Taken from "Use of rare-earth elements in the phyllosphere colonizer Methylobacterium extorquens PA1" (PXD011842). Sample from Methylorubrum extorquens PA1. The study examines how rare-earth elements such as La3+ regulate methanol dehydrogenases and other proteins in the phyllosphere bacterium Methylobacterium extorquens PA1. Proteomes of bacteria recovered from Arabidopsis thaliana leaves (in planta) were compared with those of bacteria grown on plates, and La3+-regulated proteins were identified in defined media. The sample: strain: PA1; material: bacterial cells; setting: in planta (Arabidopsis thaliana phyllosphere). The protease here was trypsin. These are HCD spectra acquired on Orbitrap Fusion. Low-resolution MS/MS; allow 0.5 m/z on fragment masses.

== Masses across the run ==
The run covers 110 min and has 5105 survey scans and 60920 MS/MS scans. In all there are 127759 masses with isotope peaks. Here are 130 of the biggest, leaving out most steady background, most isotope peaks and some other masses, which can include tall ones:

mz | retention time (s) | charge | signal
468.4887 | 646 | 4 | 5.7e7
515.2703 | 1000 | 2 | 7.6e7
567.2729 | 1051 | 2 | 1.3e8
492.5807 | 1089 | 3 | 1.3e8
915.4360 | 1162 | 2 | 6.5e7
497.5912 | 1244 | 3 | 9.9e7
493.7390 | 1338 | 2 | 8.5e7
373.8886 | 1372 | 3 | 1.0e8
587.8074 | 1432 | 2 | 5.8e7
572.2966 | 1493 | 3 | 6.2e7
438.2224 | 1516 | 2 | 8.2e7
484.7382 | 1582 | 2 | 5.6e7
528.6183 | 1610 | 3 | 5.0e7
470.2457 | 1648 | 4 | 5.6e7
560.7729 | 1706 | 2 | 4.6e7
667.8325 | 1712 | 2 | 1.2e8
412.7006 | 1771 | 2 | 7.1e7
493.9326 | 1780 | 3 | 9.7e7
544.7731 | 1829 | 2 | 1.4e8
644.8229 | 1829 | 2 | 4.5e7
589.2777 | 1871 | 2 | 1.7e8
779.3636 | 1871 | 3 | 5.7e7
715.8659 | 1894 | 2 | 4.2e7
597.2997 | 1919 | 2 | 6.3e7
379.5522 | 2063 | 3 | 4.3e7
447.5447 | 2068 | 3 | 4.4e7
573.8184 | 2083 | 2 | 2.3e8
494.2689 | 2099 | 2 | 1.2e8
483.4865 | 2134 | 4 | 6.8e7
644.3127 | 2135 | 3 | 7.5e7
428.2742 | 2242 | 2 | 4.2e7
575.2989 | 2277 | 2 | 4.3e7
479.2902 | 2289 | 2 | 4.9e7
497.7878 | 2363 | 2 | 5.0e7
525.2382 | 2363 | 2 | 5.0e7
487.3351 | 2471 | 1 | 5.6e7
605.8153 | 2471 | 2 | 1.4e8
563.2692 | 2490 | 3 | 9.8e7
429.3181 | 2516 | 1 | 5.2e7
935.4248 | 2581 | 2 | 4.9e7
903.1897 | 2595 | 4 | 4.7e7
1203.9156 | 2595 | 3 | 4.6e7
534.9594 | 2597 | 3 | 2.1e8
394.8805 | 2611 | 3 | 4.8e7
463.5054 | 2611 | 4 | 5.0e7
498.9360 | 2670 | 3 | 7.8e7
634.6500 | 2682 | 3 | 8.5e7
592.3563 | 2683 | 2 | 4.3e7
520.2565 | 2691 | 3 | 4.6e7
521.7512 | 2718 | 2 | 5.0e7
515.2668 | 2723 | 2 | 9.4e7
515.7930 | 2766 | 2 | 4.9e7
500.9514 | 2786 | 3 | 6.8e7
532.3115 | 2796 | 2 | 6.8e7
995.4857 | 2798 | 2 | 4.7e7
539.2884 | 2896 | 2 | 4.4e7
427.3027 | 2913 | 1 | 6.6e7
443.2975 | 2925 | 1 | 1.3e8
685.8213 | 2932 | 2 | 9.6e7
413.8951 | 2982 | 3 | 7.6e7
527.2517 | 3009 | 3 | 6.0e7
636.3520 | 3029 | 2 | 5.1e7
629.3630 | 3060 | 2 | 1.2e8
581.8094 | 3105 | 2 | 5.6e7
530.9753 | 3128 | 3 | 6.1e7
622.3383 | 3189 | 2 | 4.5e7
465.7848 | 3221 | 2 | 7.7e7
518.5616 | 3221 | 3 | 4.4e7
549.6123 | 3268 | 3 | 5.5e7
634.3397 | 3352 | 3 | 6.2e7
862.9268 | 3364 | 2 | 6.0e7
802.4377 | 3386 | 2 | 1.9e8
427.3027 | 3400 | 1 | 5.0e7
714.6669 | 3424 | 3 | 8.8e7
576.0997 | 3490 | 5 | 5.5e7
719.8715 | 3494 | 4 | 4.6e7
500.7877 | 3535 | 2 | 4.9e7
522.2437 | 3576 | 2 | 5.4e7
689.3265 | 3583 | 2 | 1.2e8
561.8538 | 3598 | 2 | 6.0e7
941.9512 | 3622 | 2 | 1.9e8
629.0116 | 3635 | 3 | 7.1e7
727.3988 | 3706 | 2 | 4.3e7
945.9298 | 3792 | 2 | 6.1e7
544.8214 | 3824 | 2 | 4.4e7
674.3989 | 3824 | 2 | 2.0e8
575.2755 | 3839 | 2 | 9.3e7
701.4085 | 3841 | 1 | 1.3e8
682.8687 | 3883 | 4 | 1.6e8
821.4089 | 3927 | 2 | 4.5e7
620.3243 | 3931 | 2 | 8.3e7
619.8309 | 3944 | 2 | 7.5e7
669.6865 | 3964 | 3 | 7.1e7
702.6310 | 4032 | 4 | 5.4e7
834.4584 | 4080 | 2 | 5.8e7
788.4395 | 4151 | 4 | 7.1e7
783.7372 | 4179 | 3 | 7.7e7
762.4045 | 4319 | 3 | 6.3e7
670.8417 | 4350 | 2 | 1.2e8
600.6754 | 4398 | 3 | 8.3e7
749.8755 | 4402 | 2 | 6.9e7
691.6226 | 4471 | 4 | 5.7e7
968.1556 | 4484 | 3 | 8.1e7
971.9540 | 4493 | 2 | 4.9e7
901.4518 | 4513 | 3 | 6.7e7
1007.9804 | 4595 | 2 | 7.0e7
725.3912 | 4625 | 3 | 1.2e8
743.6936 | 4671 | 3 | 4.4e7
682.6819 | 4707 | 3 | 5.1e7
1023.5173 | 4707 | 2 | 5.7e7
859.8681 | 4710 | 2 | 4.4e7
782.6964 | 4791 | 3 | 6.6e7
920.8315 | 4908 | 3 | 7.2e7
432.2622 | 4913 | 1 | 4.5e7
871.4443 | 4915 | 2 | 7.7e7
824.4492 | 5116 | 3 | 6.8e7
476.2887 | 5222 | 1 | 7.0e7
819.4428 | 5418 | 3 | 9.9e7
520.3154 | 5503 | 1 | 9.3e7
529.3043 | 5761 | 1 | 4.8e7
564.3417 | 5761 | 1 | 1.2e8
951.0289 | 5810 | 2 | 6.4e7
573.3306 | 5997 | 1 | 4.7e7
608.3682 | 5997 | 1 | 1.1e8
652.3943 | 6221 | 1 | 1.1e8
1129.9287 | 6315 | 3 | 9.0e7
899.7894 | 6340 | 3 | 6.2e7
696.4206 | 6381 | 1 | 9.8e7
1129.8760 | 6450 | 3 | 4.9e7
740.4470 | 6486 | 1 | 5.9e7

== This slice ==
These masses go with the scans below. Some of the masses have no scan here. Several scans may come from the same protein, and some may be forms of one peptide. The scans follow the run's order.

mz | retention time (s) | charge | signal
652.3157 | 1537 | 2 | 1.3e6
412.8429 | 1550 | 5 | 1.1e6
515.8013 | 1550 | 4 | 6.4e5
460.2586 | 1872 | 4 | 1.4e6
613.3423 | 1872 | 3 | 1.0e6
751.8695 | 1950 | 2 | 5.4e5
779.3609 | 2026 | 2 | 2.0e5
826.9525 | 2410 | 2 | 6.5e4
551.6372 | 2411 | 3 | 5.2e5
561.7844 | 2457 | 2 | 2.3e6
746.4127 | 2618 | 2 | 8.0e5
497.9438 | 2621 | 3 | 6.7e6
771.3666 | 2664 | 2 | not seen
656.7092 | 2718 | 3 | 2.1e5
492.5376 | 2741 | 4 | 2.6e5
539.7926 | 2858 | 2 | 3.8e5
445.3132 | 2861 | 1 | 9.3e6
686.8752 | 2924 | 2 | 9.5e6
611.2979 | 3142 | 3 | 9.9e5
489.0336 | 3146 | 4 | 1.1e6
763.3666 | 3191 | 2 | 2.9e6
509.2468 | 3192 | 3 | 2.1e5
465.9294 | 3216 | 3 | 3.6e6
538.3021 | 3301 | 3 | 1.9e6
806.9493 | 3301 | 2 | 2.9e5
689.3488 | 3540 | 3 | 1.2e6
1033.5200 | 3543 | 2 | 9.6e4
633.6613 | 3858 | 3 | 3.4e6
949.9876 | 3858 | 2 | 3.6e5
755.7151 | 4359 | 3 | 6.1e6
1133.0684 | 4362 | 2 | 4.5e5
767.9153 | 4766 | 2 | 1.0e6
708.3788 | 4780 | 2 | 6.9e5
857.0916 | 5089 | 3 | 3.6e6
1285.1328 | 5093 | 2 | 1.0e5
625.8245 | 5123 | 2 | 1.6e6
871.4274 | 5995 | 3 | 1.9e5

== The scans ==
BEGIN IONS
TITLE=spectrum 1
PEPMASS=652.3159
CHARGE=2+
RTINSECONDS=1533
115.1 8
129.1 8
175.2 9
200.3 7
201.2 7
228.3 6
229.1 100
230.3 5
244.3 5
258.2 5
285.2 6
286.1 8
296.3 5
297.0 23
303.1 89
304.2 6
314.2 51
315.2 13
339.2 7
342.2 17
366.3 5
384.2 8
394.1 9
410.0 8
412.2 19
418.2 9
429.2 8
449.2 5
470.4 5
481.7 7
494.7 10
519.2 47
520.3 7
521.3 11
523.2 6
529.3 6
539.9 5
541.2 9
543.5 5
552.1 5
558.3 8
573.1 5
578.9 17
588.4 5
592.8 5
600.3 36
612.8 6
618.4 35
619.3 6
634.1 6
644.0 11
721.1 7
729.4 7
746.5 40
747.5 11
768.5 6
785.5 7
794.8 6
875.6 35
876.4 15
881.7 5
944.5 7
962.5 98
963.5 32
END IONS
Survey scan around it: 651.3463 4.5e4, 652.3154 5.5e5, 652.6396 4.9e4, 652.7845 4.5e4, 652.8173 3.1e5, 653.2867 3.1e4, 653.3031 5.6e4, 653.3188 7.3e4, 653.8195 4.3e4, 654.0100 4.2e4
Explained peaks:
175.2: y1
303.1: y2
418.2: y3
519.2: y4
618.4: y5
746.5: y6
875.6: y7
962.5: y8
115.1: b2
229.1: b3
342.2: b4
429.2: b5
558.3: b6
785.5: b8
285.2: y2-H2O
286.1: y2-NH3
600.3: y5-H2O
729.4: y6-NH3
944.5: y8-H2O
412.2: b5-NH3
541.2: b6-NH3
768.5: b8-NH3
314.2: a4
520.3: y4 13C
619.3: y5 13C
747.5: y6 13C
876.4: y7 13C
963.5: y8 13C
Match: GGNISEQVTDQR
How sure: 99%

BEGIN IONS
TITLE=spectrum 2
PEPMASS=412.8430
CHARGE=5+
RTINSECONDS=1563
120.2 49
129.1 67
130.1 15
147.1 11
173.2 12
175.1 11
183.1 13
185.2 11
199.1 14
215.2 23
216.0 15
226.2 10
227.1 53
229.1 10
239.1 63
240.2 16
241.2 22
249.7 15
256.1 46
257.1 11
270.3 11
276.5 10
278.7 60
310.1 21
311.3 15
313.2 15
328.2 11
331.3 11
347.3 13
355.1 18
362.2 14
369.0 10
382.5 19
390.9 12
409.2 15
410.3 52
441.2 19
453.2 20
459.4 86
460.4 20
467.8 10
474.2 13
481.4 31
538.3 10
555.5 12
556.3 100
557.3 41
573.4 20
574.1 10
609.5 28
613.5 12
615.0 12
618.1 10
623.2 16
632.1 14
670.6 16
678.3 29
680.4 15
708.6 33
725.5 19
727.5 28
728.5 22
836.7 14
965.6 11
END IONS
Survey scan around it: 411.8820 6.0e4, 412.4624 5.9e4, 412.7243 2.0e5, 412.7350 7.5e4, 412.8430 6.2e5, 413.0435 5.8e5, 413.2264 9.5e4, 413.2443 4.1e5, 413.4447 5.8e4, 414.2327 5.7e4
Explained peaks:
147.1: y1
362.2: y3
459.4: y4
556.3: y5
278.7: y5^2
256.1: b2
410.3: b4
481.4: b5
241.2: b5^2
609.5: b6
708.6: b7
836.7: b8
632.1: b12^2
239.1: b2-NH3
355.1: b10^3 or b7^2
460.4: y4 13C
557.3: y5 13C
Match: VRPGAQVKPETVELPPSKK
How sure: 99%

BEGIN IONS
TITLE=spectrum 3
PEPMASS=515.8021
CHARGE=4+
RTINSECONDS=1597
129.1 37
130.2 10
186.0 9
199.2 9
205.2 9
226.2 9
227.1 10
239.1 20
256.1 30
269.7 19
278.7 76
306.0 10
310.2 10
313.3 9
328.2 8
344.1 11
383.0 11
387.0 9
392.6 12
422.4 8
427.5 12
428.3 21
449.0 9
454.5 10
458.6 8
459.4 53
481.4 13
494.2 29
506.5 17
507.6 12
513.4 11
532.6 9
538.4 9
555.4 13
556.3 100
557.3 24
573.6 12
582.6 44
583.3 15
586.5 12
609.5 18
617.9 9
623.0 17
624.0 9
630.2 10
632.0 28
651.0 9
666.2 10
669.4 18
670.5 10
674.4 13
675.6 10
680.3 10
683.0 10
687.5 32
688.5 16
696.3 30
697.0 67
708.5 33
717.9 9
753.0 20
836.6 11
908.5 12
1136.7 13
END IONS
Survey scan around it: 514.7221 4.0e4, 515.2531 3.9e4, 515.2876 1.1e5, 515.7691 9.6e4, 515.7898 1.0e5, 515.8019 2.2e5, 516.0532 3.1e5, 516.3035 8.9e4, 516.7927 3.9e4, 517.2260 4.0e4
Same neutral mass as scan 2, in a different charge state. Recurring here: that scan's b5, b6, b7, b8, b12^2, y4, y5 and y5^2.
Explained peaks:
459.4: y4
556.3: y5
278.7: y5^2
669.4: y6
256.1: b2
481.4: b5
609.5: b6
708.5: b7
836.6: b8
582.6: b11^2
632.0: b12^2
696.3: b13^2
753.0: b14^2
538.4: y5-H2O
239.1: b2-NH3
573.6: b11-H2O^2
623.0: b12-H2O^2
687.5: b13-H2O^2
557.3: y5 13C
670.5: y6 13C
Match: VRPGAQVKPETVELPPSKK
How sure: 99%

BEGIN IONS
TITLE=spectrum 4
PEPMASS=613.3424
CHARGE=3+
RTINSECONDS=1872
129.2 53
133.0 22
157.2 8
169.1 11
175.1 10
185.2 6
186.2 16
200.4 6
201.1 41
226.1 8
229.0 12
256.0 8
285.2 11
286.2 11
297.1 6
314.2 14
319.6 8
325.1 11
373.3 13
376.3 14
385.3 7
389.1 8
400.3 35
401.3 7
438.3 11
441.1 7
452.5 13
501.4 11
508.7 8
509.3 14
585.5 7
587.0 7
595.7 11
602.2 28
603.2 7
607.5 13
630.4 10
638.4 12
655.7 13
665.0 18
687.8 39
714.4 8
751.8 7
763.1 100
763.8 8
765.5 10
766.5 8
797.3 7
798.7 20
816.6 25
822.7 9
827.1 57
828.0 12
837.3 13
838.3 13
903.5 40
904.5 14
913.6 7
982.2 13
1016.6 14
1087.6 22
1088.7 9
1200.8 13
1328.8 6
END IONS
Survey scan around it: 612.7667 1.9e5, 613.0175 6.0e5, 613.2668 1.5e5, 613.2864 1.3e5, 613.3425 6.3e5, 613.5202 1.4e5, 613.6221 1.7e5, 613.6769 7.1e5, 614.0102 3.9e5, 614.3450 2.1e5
Explained peaks:
175.1: y1
373.3: y3
501.4: y4
630.4: y5
816.6: y7
903.5: y8
452.5: y8^2
1016.6: y9
508.7: y9^2
1087.6: y10
1200.8: y11
1328.8: y12
665.0: y12^2
714.4: y13^2
763.1: y14^2
798.7: y15^2
827.1: y16^2
186.2: b2
314.2: b4
256.0: b6^2
638.4: b7
319.6: b7^2
376.3: b8^2
822.7: b9
157.2: y1-H2O
169.1: b2-NH3
226.1: b3-NH3
297.1: b4-NH3
607.5: prec-H2O^3
904.5: y8 13C
1088.7: y10 13C
Match: GKGAPVQIALSGEEKPTR
How sure: 99%

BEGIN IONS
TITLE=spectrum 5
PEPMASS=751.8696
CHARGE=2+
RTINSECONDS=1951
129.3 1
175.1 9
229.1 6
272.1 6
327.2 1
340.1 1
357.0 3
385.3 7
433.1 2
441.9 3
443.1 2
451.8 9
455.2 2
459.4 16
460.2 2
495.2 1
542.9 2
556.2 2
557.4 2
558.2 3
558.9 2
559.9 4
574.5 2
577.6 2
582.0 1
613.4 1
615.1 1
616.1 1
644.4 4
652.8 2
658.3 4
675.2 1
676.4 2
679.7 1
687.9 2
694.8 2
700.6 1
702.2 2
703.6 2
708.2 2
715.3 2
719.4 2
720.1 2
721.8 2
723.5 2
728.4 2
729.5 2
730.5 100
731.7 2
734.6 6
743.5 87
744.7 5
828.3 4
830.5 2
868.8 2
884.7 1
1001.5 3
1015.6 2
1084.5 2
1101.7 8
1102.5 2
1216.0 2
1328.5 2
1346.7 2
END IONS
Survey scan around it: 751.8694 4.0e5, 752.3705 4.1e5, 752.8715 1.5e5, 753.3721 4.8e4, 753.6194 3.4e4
Explained peaks:
175.1: y1
459.4: y3
451.8: y7^2
559.9: y9^2
702.2: y12^2
272.1: b3
385.3: b4
828.3: b8
1328.5: b12
556.2: y4-H2O
658.3: y5-NH3
1101.7: y9-NH3
455.2: b5-NH3
460.2: y3 13C
1102.5: y9-NH3 13C
Match: [Carbamyl]-GGNISEQVTDQRR
How sure: 75%

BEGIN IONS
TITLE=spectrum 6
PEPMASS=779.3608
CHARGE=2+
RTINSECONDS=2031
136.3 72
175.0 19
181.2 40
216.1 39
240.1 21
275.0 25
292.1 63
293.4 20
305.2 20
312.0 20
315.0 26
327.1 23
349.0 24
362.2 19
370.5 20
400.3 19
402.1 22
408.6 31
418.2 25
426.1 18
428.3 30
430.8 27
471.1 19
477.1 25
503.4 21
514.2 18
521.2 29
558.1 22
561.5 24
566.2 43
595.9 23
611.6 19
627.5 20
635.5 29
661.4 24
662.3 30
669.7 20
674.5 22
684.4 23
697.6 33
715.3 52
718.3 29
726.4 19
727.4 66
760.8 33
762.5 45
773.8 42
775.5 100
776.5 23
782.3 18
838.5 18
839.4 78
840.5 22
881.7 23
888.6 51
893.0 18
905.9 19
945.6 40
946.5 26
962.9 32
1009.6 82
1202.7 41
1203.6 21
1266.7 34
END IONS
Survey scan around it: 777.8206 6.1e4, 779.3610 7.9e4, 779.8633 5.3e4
Explained peaks:
782.3: y6
839.4: y7
477.1: y8^2
1009.6: y9
1266.7: y12
292.1: b2
418.2: b4-H2O
840.5: y7 13C
Match: YQGSLGIGM[Oxidation]GQM[Oxidation]QR
How sure: 99%

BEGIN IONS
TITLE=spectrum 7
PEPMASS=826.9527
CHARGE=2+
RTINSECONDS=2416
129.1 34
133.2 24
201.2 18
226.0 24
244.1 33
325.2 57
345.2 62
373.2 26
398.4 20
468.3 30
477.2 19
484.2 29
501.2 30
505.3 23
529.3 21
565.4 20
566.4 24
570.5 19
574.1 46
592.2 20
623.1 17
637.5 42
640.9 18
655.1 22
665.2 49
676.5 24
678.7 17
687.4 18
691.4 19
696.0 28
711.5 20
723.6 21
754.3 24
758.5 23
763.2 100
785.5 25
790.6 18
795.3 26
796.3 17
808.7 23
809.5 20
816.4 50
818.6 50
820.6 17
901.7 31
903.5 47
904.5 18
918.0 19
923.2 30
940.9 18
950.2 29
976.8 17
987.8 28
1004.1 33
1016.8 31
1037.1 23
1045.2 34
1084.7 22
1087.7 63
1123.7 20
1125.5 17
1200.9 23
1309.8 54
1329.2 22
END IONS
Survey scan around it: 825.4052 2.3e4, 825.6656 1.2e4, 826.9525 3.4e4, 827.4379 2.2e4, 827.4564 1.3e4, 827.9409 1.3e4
Compared with scan 4, the neutral mass is about 185.11 Da lighter. The peaks in common include that scan's y4, y7, y8, y9, y10, y11, y12^2 and y14^2. Shifted by that mass: scan 4's b4 to 129.1 (b2 here), b9 to 637.5 (b7 here).
Explained peaks:
373.2: y3
501.2: y4
816.4: y7
903.5: y8
1016.8: y9
1087.7: y10
1200.9: y11
665.2: y12^2
763.2: y14^2
129.1: b2
226.0: b3
325.2: b4
566.4: b6
637.5: b7
820.6: b9-NH3
904.5: y8 13C
Match: GAPVQIALSGEEKPTR
How sure: 99%

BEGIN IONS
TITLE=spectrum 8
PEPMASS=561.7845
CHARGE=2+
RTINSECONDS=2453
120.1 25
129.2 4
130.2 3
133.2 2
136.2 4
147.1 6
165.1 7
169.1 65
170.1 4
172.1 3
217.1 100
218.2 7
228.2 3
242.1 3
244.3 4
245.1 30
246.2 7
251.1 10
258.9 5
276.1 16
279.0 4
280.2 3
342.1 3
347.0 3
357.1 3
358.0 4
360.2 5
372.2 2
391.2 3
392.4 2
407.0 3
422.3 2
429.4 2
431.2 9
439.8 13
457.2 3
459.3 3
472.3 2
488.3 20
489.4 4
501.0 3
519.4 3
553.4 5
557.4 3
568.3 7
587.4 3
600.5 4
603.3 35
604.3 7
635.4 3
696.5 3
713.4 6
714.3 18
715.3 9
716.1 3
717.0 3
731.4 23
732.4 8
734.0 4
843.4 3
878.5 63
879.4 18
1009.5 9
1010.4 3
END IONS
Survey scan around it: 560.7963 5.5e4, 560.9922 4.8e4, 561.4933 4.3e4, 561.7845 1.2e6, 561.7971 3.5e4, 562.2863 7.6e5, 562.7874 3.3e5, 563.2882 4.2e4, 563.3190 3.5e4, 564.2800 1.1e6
Explained peaks:
147.1: y1
246.2: y2
360.2: y3
431.2: y4
488.3: y5
603.3: y6
731.4: y7
878.5: y8
439.8: y8^2
1009.5: y9
245.1: b2
635.4: b5
129.2: y1-H2O
713.4: y7-H2O
714.3: y7-NH3
217.1: a2
120.1: imm. F
489.4: y5 13C
604.3: y6 13C
715.3: y7-NH3 13C
732.4: y7 13C
879.4: y8 13C
1010.4: y9 13C
Match: IMFQDGANVK
How sure: 99%

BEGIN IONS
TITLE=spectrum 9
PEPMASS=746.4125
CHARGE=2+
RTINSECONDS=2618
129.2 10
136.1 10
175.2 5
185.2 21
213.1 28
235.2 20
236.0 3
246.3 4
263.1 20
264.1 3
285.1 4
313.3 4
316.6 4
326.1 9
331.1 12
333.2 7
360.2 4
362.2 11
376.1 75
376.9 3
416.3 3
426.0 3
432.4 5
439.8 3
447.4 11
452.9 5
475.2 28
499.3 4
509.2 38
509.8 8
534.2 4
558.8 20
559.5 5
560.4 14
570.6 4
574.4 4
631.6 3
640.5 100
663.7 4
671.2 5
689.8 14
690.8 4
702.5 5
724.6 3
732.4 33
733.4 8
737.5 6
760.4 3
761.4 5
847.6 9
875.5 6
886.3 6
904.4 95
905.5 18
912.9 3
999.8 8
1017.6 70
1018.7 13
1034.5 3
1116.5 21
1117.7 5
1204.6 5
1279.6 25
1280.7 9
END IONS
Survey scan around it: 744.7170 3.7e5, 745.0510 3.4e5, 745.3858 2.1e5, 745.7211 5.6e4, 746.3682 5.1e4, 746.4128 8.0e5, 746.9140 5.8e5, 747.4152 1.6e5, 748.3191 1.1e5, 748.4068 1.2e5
Explained peaks:
175.2: y1
246.3: y2
333.2: y3
432.4: y4
560.4: y5
732.4: y7
847.6: y8
904.4: y9
452.9: y9^2
1017.6: y10
509.2: y10^2
1116.5: y11
558.8: y11^2
1279.6: y12
640.5: y12^2
689.8: y13^2
213.1: b2
376.1: b3
475.2: b4
760.4: b7
886.3: y9-H2O
185.2: a2
447.4: a4
737.5: prec-H2O^2
136.1: imm. Y
733.4: y7 13C
905.5: y9 13C
1018.7: y10 13C
1117.7: y11 13C
1280.7: y12 13C
Match: IVYVLGDGDKVSAR
How sure: 99%

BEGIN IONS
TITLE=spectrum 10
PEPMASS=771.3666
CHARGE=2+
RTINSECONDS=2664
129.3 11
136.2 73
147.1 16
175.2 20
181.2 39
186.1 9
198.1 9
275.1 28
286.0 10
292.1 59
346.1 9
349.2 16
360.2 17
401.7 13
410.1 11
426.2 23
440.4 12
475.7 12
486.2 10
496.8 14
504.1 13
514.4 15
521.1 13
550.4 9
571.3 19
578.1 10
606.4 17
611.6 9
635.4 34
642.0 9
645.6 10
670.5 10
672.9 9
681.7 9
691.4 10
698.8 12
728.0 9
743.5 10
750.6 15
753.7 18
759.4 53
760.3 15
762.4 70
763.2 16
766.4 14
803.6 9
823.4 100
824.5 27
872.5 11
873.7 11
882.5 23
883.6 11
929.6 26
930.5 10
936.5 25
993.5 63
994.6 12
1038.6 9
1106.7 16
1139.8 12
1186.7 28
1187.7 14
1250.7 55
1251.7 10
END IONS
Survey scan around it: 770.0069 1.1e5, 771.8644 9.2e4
Compared with scan 6, the neutral mass is about 15.99 Da lighter. The peaks in common include that scan's b2. Moved by the same mass: scan 6's y6 to 766.4, y7 to 823.4, y9 to 993.5, y12 to 1250.7.
Explained peaks:
175.2: y1
635.4: y5
766.4: y6
823.4: y7
936.5: y8
993.5: y9
1106.7: y10
1250.7: y12
292.1: b2
349.2: b3
606.4: b6
275.1: b2-NH3
759.4: b8-NH3
762.4: prec-H2O^2
760.3: b8-NH3 13C
824.5: y7 13C
994.6: y9 13C
1251.7: y12 13C
Match: YQGSLGIGMGQM[Oxidation]QR
How sure: 98%

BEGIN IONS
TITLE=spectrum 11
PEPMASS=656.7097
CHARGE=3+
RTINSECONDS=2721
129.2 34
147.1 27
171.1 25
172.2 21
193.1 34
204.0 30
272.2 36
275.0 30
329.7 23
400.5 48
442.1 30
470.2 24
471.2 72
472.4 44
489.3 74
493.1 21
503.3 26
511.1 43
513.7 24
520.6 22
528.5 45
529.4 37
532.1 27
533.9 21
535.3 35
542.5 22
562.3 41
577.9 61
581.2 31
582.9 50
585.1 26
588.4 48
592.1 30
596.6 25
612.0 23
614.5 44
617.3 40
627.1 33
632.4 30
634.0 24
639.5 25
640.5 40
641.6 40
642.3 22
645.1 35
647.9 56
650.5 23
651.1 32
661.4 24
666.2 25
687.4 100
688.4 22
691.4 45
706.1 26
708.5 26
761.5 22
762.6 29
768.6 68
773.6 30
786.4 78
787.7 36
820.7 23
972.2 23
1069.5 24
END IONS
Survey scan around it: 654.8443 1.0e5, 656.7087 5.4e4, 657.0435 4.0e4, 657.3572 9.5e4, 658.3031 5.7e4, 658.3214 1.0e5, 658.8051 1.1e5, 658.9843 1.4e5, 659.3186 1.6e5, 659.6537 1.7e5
Explained peaks:
147.1: y1
489.3: y5
588.4: y6
687.4: y7
786.4: y8
470.2: b4
640.5: b6
768.6: b7
1069.5: b10
535.3: b10^2
641.6: b12^2
129.2: y1-H2O
632.4: b12-H2O^2
171.1: a2
471.2: b9^2 or y5-H2O
592.1: b11^2 or y12-H2O^2
651.1: prec-H2O^3
688.4: y7 13C
Match: VVRDGLKGDELVVVN[Deamidated]GVAK
How sure: 85%

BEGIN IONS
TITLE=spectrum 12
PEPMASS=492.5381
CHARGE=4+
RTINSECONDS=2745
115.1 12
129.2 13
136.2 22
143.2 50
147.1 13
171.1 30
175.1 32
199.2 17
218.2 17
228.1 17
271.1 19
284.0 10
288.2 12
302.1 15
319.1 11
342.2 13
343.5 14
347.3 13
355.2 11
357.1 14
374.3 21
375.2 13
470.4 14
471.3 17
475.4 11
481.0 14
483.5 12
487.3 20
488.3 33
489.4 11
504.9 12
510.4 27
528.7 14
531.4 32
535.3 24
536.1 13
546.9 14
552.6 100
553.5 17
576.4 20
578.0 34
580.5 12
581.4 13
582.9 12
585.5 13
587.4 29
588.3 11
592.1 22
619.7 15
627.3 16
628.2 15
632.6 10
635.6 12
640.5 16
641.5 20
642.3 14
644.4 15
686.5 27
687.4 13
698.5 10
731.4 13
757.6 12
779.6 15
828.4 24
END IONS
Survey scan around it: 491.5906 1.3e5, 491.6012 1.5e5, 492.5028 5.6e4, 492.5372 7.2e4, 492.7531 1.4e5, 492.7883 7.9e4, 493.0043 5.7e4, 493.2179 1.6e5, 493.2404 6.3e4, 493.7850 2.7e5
Relative to scan 11, this peptide measures about 0.98 Da lighter. Recurring here: that scan's b6, b10^2, b12^2 and y1.
Explained peaks:
147.1: y1
218.2: y2
374.3: y4
488.3: y5
587.4: y6
686.5: y7
199.2: b2
355.2: b3
640.5: b6
535.3: b10^2
641.5: b12^2
129.2: y1-H2O
171.1: a2
489.4: y5 13C
588.3: y6 13C
687.4: y7 13C
Match: VVRDGLKGDELVVVNGVAK
How sure: 99%

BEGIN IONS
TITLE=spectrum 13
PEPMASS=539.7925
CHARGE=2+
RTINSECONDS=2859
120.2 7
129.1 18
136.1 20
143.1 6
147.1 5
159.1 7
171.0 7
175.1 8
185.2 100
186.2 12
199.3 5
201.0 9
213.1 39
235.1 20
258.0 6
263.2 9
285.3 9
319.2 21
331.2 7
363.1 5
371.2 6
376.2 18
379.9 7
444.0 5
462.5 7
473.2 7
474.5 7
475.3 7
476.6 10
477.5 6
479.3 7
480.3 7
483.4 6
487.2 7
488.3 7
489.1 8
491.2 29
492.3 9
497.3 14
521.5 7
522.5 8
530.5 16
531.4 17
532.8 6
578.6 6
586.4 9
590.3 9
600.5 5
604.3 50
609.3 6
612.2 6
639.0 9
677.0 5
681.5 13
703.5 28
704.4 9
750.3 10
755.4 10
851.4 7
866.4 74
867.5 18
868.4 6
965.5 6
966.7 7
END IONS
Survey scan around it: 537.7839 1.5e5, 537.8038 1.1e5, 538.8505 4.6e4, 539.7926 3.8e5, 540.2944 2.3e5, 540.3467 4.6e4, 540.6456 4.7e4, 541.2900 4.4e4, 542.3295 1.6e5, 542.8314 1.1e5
Against scan 9, this peptide measures about 413.24 Da lighter. The peaks in common include scan 9's b2 and b3. Shifted by that mass: that scan's y5 to 147.1 (y1 here), y7 to 319.2 (y3 here), y9 to 491.2 (y5 here), y10 to 604.3 (y6 here), y11 to 703.5 (y7 here).
Explained peaks:
147.1: y1
319.2: y3
491.2: y5
604.3: y6
703.5: y7
866.4: y8
965.5: y9
483.4: y9^2
213.1: b2
376.2: b3
129.1: y1-H2O
473.2: y5-H2O
586.4: y6-H2O
185.2: a2
136.1: imm. Y
492.3: y5 13C
704.4: y7 13C
867.5: y8 13C
Match: IVYVLGDGDK
How sure: 99%

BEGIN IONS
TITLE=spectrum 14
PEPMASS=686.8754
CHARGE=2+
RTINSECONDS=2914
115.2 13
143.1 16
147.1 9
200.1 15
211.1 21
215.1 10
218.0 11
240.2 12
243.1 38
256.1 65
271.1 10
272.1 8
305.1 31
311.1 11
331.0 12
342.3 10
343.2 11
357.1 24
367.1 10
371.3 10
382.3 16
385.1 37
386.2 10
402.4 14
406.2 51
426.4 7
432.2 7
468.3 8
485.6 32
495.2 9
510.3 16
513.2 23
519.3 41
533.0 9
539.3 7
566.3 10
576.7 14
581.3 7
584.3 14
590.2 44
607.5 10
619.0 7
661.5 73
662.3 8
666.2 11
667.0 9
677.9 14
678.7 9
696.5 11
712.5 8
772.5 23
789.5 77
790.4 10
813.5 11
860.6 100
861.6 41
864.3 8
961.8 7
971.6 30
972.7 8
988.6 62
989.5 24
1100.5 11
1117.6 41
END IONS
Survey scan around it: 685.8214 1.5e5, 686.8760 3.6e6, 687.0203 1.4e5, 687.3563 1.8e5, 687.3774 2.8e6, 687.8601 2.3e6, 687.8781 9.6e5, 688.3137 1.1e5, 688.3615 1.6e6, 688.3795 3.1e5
Explained peaks:
147.1: y1
218.0: y2
305.1: y3
406.2: y4
519.3: y5
590.2: y6
661.5: y7
789.5: y8
860.6: y9
988.6: y10
1117.6: y11
143.1: b2
256.1: b3
385.1: b4
513.2: b5
584.3: b6
712.5: b7
200.1: y2-H2O
772.5: y8-NH3
1100.5: y11-NH3
367.1: b4-H2O
495.2: b5-H2O
566.3: b6-H2O
115.2: a2
357.1: a4
677.9: prec-H2O^2
386.2: b4 13C
662.3: y7 13C
790.4: y8 13C
861.6: y9 13C
989.5: y10 13C
Match: AALEQAQAALTSAK
How sure: 99%

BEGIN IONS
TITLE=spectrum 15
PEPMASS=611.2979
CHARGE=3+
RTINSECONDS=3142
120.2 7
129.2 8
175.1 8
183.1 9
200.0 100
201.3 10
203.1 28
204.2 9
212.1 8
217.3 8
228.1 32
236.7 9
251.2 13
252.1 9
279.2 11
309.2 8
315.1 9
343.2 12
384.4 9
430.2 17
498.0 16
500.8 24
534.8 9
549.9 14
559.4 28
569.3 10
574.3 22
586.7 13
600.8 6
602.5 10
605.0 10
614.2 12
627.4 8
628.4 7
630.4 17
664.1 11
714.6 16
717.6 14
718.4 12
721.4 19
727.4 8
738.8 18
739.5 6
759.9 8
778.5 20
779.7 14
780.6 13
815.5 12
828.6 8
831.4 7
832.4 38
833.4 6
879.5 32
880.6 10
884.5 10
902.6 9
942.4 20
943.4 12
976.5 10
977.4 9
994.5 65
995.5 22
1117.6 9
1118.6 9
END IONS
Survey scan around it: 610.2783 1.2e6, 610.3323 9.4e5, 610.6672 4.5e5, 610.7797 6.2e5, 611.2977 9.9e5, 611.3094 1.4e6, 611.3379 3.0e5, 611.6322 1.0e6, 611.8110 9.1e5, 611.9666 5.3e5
Explained peaks:
175.1: y1
430.2: y4
630.4: y6
717.6: y7
832.4: y8
1117.6: y11
200.0: b2
500.8: b10^2
183.1: b2-NH3
569.3: b6-H2O
559.4: y5 or y11^2
833.4: y8 13C
Match: QASQTAQADVDSAEAALR
How sure: 90%

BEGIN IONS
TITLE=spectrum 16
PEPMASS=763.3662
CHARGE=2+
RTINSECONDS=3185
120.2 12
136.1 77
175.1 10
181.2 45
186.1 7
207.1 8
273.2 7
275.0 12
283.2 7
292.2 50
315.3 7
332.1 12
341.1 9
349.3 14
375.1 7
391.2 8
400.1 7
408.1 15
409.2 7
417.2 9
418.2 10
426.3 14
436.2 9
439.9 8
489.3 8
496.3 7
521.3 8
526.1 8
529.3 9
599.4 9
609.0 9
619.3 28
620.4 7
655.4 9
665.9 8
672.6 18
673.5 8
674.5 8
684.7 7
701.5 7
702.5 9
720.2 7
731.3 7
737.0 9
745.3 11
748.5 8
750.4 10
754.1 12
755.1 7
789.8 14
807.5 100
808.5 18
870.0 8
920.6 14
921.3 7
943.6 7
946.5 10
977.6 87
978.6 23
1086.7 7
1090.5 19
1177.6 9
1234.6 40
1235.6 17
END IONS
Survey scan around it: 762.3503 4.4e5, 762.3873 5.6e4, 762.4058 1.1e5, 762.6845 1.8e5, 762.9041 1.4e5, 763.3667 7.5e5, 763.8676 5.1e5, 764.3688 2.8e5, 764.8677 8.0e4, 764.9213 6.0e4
Against scan 10, this peptide measures about 16.00 Da lighter. Recurring here: scan 10's b2, b3 and y1. Shifted by that mass: that scan's y5 to 619.3, y6 to 750.4, y7 to 807.5, y8 to 920.6, y9 to 977.6.
Explained peaks:
175.1: y1
619.3: y5
750.4: y6
807.5: y7
920.6: y8
977.6: y9
489.3: y9^2
1090.5: y10
1177.6: y11
1234.6: y12
292.2: b2
349.3: b3
436.2: b4
417.2: y3-NH3
275.0: b2-NH3
332.1: b3-NH3
418.2: b4-H2O
701.5: b7-H2O
702.5: b7-NH3
946.5: b10-H2O
408.1: a4
521.3: a5
748.5: a8
620.4: y5 13C
808.5: y7 13C
978.6: y9 13C
1235.6: y12 13C
Match: YQGSLGIGMGQMQR
How sure: 99%

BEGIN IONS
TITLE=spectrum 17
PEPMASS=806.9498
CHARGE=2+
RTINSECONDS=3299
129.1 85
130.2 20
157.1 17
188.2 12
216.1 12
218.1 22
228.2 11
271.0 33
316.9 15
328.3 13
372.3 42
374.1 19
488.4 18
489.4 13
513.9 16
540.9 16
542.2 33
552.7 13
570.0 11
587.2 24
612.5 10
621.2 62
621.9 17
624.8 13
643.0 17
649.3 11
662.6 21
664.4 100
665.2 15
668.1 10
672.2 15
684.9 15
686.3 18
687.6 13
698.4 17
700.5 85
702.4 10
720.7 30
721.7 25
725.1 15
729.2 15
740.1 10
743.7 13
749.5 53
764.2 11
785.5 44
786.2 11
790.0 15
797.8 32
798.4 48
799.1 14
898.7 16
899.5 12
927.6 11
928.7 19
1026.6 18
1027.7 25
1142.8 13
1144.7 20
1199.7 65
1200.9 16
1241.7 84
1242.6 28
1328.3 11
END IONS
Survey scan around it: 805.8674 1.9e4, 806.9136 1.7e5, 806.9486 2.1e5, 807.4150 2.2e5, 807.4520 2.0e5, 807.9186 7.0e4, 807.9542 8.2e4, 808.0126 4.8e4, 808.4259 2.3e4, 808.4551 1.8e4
Against scan 12, the neutral mass is about 354.24 Da lighter. Shared peaks include that scan's y2, y4, y5, y6 and y7.
Explained peaks:
218.1: y2
374.1: y4
488.4: y5
587.2: y6
686.3: y7
785.5: y8
898.7: y9
1027.7: y10
1142.8: y11
1199.7: y12
664.4: y13^2
749.5: y15^2
927.6: b9
1026.6: b10
129.1: y1-H2O
698.4: b7-NH3 or b14^2
797.8: prec-H2O^2
Match: DGLKGDELVVVNGVAK
How sure: 99%

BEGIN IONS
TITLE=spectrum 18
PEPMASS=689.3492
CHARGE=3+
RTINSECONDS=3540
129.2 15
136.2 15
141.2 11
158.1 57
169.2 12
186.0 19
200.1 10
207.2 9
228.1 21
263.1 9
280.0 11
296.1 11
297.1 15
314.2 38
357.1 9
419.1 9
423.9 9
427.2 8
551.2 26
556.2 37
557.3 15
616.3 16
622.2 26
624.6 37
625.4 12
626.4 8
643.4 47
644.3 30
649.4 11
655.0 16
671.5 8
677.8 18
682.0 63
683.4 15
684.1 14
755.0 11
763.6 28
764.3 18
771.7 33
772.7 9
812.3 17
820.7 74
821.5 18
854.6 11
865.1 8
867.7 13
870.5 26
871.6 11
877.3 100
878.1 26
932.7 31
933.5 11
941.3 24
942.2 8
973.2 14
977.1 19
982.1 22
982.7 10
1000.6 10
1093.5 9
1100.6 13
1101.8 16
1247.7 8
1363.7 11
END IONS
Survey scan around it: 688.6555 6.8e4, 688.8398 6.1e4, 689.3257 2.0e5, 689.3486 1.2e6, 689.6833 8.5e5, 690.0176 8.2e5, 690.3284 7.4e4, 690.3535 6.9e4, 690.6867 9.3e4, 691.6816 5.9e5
Explained peaks:
556.2: y5
643.4: y6
771.7: y7
870.5: y8
1100.6: y10
551.2: y10^2
1247.7: y11
624.6: y11^2
682.0: y12^2
763.6: y13^2
820.7: y14^2
877.3: y15^2
941.3: y16^2
186.0: b2
314.2: b3
427.2: b4
169.2: b2-NH3
297.1: b3-NH3
158.1: a2
683.4: prec-H2O^3
136.2: imm. Y
557.3: y5 13C
772.7: y7 13C
871.6: y8 13C
Match: NAQLNYDFTEVKSPINGR
How sure: 99%

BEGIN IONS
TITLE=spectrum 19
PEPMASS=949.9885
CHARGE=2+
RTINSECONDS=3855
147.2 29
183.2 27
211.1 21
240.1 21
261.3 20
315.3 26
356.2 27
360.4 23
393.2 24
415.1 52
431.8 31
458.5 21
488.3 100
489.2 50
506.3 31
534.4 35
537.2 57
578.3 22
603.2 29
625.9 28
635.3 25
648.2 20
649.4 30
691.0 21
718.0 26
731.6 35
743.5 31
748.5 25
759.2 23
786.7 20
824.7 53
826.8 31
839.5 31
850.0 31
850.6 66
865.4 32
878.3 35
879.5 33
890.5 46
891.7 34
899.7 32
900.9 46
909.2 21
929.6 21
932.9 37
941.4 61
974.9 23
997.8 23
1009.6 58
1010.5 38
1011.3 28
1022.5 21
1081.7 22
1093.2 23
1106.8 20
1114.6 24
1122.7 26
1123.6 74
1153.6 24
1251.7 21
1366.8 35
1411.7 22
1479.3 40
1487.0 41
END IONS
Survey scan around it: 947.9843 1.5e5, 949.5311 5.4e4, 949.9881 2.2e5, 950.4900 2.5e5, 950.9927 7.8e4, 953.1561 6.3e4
Relative to scan 8, this peptide measures about 776.41 Da heavier. Shared peaks include that scan's y1, y3, y5, y6, y7, y8 and y9. Shifted by that mass: scan 8's b5 to 1411.7 (b12 here).
Explained peaks:
147.2: y1
360.4: y3
488.3: y5
603.2: y6
731.6: y7
878.3: y8
1009.6: y9
1122.7: y10
625.9: y11^2
850.0: y15^2
900.9: y16^2
534.4: b5
649.4: b6
890.5: b8
1411.7: b12
183.2: b2-H2O
240.1: b3-H2O
393.2: a4
506.3: a5
941.4: prec-H2O^2
1010.5: y9 13C
Match: VTGYLDKIMFQDGANVK
How sure: 99%

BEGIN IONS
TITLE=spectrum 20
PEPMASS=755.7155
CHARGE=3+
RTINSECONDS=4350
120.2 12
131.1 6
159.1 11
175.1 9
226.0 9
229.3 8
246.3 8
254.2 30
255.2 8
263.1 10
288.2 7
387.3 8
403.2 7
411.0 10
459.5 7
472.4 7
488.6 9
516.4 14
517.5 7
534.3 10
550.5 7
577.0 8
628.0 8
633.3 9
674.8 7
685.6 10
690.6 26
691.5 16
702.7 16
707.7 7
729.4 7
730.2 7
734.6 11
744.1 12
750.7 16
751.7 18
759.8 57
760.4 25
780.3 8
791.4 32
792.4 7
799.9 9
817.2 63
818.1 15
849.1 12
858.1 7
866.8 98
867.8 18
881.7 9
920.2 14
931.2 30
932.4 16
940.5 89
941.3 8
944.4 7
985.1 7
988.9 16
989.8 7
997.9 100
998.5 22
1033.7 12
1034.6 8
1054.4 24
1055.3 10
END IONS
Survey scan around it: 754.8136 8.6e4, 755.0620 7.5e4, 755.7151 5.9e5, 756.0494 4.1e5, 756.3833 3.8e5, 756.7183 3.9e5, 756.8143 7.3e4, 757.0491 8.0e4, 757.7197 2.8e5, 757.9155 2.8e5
Explained peaks:
175.1: y1
288.2: y2
690.6: y6
791.4: y7
1033.7: y9
702.7: y12^2
759.8: y13^2
866.8: y15^2
940.5: y16^2
997.9: y17^2
1054.4: y18^2
159.1: b2
387.3: b4
534.3: b5
931.2: y16-H2O^2
254.2: b3-H2O
516.4: b5-H2O
550.5: b10-H2O^2
131.1: a2
633.3: b6 or y5
817.2: y14^2 or b15^2
120.2: imm. F
792.4: y7 13C
1034.6: y9 13C
Match: GTLDFVDNRVDNQTGTMLLR
How sure: 99%

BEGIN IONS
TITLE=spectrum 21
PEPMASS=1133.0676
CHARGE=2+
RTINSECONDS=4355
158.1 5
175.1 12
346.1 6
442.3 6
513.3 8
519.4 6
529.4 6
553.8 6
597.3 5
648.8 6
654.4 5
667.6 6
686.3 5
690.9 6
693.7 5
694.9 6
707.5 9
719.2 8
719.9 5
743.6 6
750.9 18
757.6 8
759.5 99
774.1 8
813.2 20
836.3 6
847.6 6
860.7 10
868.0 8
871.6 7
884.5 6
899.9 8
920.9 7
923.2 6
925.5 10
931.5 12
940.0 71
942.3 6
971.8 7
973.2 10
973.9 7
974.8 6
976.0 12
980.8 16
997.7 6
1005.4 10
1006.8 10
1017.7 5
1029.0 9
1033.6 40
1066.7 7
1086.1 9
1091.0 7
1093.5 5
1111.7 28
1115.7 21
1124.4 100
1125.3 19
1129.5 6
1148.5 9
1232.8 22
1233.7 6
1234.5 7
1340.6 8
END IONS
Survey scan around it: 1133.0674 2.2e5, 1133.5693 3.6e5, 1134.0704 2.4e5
The same neutral mass as scan 20, at another charge and at about the same time. The peaks in common include scan 20's y1, y9, y13^2, y16^2 and y17^2.
Explained peaks:
175.1: y1
1033.6: y9
1148.5: y10
759.5: y13^2
940.0: y16^2
997.7: y17^2
1232.8: b11
158.1: y1-NH3
1124.4: prec-H2O^2
1233.7: b11 13C
Match: GTLDFVDNRVDNQTGTMLLR
How sure: 90%

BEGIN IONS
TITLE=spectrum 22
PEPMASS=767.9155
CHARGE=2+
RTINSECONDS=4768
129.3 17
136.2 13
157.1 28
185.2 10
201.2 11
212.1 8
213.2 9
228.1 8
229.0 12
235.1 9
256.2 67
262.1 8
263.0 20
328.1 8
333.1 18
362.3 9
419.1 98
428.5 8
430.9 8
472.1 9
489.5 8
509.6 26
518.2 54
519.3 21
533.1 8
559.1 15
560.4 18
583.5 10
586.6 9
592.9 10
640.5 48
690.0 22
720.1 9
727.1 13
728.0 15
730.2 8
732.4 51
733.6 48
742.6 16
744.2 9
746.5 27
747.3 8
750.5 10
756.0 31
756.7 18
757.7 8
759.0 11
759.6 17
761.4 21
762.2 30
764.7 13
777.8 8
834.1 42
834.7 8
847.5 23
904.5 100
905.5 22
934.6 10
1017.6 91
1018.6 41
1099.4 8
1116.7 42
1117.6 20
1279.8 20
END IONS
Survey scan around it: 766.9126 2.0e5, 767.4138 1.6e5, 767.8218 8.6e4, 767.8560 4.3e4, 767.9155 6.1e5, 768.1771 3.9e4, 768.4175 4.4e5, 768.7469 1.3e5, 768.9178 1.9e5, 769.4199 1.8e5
Against scan 9, this peptide measures about 43.01 Da heavier. Shared peaks include scan 9's y8, y9, y10, y10^2, y11, y12, y12^2 and y13^2. Moved by the same mass: scan 9's b2 to 256.2, b3 to 419.1, b4 to 518.2.
Explained peaks:
333.1: y3
560.4: y5
732.4: y7
847.5: y8
904.5: y9
1017.6: y10
509.6: y10^2
1116.7: y11
1279.8: y12
640.5: y12^2
690.0: y13^2
157.1: b1
256.2: b2
419.1: b3
518.2: b4
129.3: a1
228.1: y2-H2O or a2
759.0: prec-H2O^2
136.2: imm. Y
519.3: b4 13C
905.5: y9 13C
1018.6: y10 13C
1117.6: y11 13C
Match: [Carbamyl]-IVYVLGDGDKVSAR
How sure: 90%

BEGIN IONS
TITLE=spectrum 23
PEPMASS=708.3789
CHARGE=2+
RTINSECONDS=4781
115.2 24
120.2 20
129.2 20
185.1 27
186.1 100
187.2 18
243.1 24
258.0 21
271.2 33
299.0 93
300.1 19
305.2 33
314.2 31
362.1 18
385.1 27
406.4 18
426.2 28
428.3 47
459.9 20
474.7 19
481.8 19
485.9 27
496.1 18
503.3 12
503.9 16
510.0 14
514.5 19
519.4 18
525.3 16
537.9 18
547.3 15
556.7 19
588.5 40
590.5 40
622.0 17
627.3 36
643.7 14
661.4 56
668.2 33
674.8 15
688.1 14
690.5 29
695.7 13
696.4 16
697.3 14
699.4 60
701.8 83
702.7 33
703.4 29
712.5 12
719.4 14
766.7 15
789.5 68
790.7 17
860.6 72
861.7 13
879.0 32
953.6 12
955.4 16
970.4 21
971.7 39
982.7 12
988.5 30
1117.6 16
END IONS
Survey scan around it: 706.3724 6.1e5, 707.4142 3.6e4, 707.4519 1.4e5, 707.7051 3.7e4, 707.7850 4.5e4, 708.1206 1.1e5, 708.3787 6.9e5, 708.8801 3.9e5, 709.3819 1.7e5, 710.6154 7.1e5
Compared with scan 14, this peptide measures about 43.01 Da heavier. Recurring here: that scan's y3, y5, y6, y7, y8, y9, y10 and y11. Shifted by that mass: that scan's b2 to 186.1, b3 to 299.0, b4 to 428.3, b6 to 627.3.
Explained peaks:
305.2: y3
519.4: y5
590.5: y6
661.4: y7
789.5: y8
860.6: y9
988.5: y10
1117.6: y11
115.2: b1
186.1: b2
299.0: b3
428.3: b4
627.3: b6
129.2: y1-H2O
271.2: a3
699.4: prec-H2O^2
861.7: y9 13C
Match: [Carbamyl]-AALEQAQAALTSAK
How sure: 90%

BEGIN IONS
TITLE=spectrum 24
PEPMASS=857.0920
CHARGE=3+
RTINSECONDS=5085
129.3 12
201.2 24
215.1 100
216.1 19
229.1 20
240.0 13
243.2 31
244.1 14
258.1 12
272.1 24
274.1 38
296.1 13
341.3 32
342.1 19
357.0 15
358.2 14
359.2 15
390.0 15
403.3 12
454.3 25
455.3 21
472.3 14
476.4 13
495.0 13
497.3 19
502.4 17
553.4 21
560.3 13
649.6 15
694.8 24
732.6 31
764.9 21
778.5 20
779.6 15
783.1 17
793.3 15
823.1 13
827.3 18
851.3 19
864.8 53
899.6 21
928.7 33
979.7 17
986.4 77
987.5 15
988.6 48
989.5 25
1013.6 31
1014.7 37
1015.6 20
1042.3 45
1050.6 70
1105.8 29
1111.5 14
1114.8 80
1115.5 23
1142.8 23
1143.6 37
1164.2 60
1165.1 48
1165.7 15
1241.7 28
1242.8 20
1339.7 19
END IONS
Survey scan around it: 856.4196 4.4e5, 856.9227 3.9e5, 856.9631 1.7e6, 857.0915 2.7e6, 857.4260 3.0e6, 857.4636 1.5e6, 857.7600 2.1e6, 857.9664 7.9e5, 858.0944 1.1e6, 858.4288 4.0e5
Explained peaks:
274.1: y2
403.3: y3
502.4: y4
649.6: y5
778.5: y6
988.6: y8
495.0: y8^2
732.6: y12^2
783.1: y13^2
864.8: y14^2
928.7: y15^2
986.4: y16^2
1114.8: y18^2
1164.2: y19^2
243.2: b2
1105.8: y18-H2O^2
215.1: a2
851.3: prec-H2O^3
989.5: y8 13C
Match: EIVEQDQYTGRFDPIEFVEVR
How sure: 99%

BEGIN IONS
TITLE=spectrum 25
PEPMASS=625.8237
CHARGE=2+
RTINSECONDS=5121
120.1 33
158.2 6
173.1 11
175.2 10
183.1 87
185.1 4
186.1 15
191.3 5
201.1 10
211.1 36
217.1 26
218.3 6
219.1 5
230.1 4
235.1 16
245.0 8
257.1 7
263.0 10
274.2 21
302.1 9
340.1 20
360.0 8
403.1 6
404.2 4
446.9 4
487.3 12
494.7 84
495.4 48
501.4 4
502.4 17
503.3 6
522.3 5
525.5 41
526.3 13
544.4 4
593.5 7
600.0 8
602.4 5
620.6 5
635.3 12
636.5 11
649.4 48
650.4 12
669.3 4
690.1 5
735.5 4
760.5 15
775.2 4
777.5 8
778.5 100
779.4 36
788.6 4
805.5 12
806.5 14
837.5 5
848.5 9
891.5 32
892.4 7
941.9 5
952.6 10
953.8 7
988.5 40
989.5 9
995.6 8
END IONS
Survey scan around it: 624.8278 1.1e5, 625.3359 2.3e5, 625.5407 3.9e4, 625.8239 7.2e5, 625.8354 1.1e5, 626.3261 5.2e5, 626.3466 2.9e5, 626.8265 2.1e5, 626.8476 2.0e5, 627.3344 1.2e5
Relative to scan 24, the neutral mass is about 1318.62 Da lighter. Recurring here: that scan's y2, y3, y4, y5, y6, y8 and y8^2.
Explained peaks:
175.2: y1
274.2: y2
403.1: y3
502.4: y4
649.4: y5
778.5: y6
891.5: y7
988.5: y8
494.7: y8^2
263.0: b2
602.4: b5
848.5: b7
158.2: y1-NH3
257.1: y2-NH3
760.5: y6-H2O
245.0: b2-H2O
235.1: a2
503.3: y4 13C
650.4: y5 13C
779.4: y6 13C
892.4: y7 13C
989.5: y8 13C
Match: FDPIEFVEVR
How sure: 99%

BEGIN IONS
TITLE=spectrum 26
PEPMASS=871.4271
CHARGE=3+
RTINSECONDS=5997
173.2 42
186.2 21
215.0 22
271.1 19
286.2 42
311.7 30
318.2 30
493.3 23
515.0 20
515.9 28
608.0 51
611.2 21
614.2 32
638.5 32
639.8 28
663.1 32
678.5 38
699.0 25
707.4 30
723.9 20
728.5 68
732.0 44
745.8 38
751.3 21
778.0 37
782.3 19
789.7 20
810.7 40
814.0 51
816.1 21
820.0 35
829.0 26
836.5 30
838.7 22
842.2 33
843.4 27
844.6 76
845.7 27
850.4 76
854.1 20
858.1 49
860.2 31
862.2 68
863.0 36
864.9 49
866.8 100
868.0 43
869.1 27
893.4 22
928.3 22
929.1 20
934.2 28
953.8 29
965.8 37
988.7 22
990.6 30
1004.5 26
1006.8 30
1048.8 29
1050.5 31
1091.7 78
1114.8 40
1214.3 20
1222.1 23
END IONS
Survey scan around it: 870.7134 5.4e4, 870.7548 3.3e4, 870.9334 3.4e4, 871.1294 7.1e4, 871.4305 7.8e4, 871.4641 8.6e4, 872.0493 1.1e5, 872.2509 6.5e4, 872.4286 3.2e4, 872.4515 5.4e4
Explained peaks:
988.7: y8
864.9: y14^2
1114.8: y18^2
173.2: b1
286.2: b2
Match: [Carbamyl]-EIVEQDQYTGRFDPIEFVEVR
How sure: 40%

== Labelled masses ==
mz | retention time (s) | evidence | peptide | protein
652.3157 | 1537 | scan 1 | GGNISEQVTDQR | RND efflux transporter, MFP subunit (A0A1P8QN76)
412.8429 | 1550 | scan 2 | VRPGAQVKPETVELPPSKK | RND efflux transporter, MFP subunit (A0A1P8QN76)
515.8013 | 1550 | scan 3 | VRPGAQVKPETVELPPSKK | RND efflux transporter, MFP subunit (A0A1P8QN76)
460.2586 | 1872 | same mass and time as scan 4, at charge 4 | GKGAPVQIALSGEEKPTR | RND efflux transporter, MFP subunit (A0A1P8QN76)
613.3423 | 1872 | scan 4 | GKGAPVQIALSGEEKPTR | RND efflux transporter, MFP subunit (A0A1P8QN76)
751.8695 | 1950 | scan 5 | [Carbamyl]-GGNISEQVTDQRR (uncertain) | RND efflux transporter, MFP subunit (A0A1P8QN76), if the peptide is right
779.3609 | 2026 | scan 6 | YQGSLGIGM[Oxidation]GQM[Oxidation]QR | RND efflux transporter, MFP subunit (A0A1P8QN76)
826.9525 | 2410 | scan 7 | GAPVQIALSGEEKPTR | RND efflux transporter, MFP subunit (A0A1P8QN76)
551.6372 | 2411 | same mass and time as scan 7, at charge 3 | GAPVQIALSGEEKPTR | RND efflux transporter, MFP subunit (A0A1P8QN76)
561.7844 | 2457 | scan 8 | IMFQDGANVK | RND efflux transporter, MFP subunit (A0A1P8QN76)
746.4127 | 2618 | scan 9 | IVYVLGDGDKVSAR | RND efflux transporter, MFP subunit (A0A1P8QN76)
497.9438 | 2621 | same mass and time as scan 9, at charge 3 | IVYVLGDGDKVSAR | RND efflux transporter, MFP subunit (A0A1P8QN76)
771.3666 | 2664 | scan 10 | YQGSLGIGMGQM[Oxidation]QR | RND efflux transporter, MFP subunit (A0A1P8QN76)
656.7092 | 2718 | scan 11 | VVRDGLKGDELVVVN[Deamidated]GVAK | RND efflux transporter, MFP subunit (A0A1P8QN76)
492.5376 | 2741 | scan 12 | VVRDGLKGDELVVVNGVAK | RND efflux transporter, MFP subunit (A0A1P8QN76)
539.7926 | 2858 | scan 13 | IVYVLGDGDK | RND efflux transporter, MFP subunit (A0A1P8QN76)
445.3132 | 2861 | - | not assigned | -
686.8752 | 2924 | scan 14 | AALEQAQAALTSAK | RND efflux transporter, MFP subunit (A0A1P8QN76)
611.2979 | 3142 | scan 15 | QASQTAQADVDSAEAALR | RND efflux transporter, MFP subunit (A0A1P8QN76)
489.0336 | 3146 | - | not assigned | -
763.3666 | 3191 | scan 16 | YQGSLGIGMGQMQR | RND efflux transporter, MFP subunit (A0A1P8QN76)
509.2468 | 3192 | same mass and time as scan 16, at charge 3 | YQGSLGIGMGQMQR | RND efflux transporter, MFP subunit (A0A1P8QN76)
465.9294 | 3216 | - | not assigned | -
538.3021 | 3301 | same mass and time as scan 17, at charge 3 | DGLKGDELVVVNGVAK | RND efflux transporter, MFP subunit (A0A1P8QN76)
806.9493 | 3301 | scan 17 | DGLKGDELVVVNGVAK | RND efflux transporter, MFP subunit (A0A1P8QN76)
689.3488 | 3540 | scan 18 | NAQLNYDFTEVKSPINGR | RND efflux transporter, MFP subunit (A0A1P8QN76)
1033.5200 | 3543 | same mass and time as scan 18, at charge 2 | NAQLNYDFTEVKSPINGR | RND efflux transporter, MFP subunit (A0A1P8QN76)
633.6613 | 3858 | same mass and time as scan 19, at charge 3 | VTGYLDKIMFQDGANVK | RND efflux transporter, MFP subunit (A0A1P8QN76)
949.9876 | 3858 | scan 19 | VTGYLDKIMFQDGANVK | RND efflux transporter, MFP subunit (A0A1P8QN76)
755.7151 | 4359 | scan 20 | GTLDFVDNRVDNQTGTMLLR | RND efflux transporter, MFP subunit (A0A1P8QN76)
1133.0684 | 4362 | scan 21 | GTLDFVDNRVDNQTGTMLLR | RND efflux transporter, MFP subunit (A0A1P8QN76)
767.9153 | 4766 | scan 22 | [Carbamyl]-IVYVLGDGDKVSAR | RND efflux transporter, MFP subunit (A0A1P8QN76)
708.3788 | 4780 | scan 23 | [Carbamyl]-AALEQAQAALTSAK | RND efflux transporter, MFP subunit (A0A1P8QN76)
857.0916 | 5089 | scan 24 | EIVEQDQYTGRFDPIEFVEVR | RND efflux transporter, MFP subunit (A0A1P8QN76)
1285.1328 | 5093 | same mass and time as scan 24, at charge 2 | EIVEQDQYTGRFDPIEFVEVR | RND efflux transporter, MFP subunit (A0A1P8QN76)
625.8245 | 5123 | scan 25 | FDPIEFVEVR | RND efflux transporter, MFP subunit (A0A1P8QN76)
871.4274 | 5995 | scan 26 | [Carbamyl]-EIVEQDQYTGRFDPIEFVEVR (only a guess) | RND efflux transporter, MFP subunit (A0A1P8QN76), if the peptide is right

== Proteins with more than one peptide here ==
- Scans 1, 2, 3, 4, 6, 7, 8, 9, 10, 11, 12, 13, 14, 15, 16, 17, 18, 19, 20, 21, 22, 23, 24 and 25: 17 peptides of RND efflux transporter, MFP subunit (TK0001_0802, A0A1P8QN76, Methylorubrum extorquens). These scans cover residues 46-66, 69-85, 100-113, 132-143, 145-180, 222-253, 255-274, 318-331 and 344-381 of its 381 residues. Scans 5 and 26 may belong here too.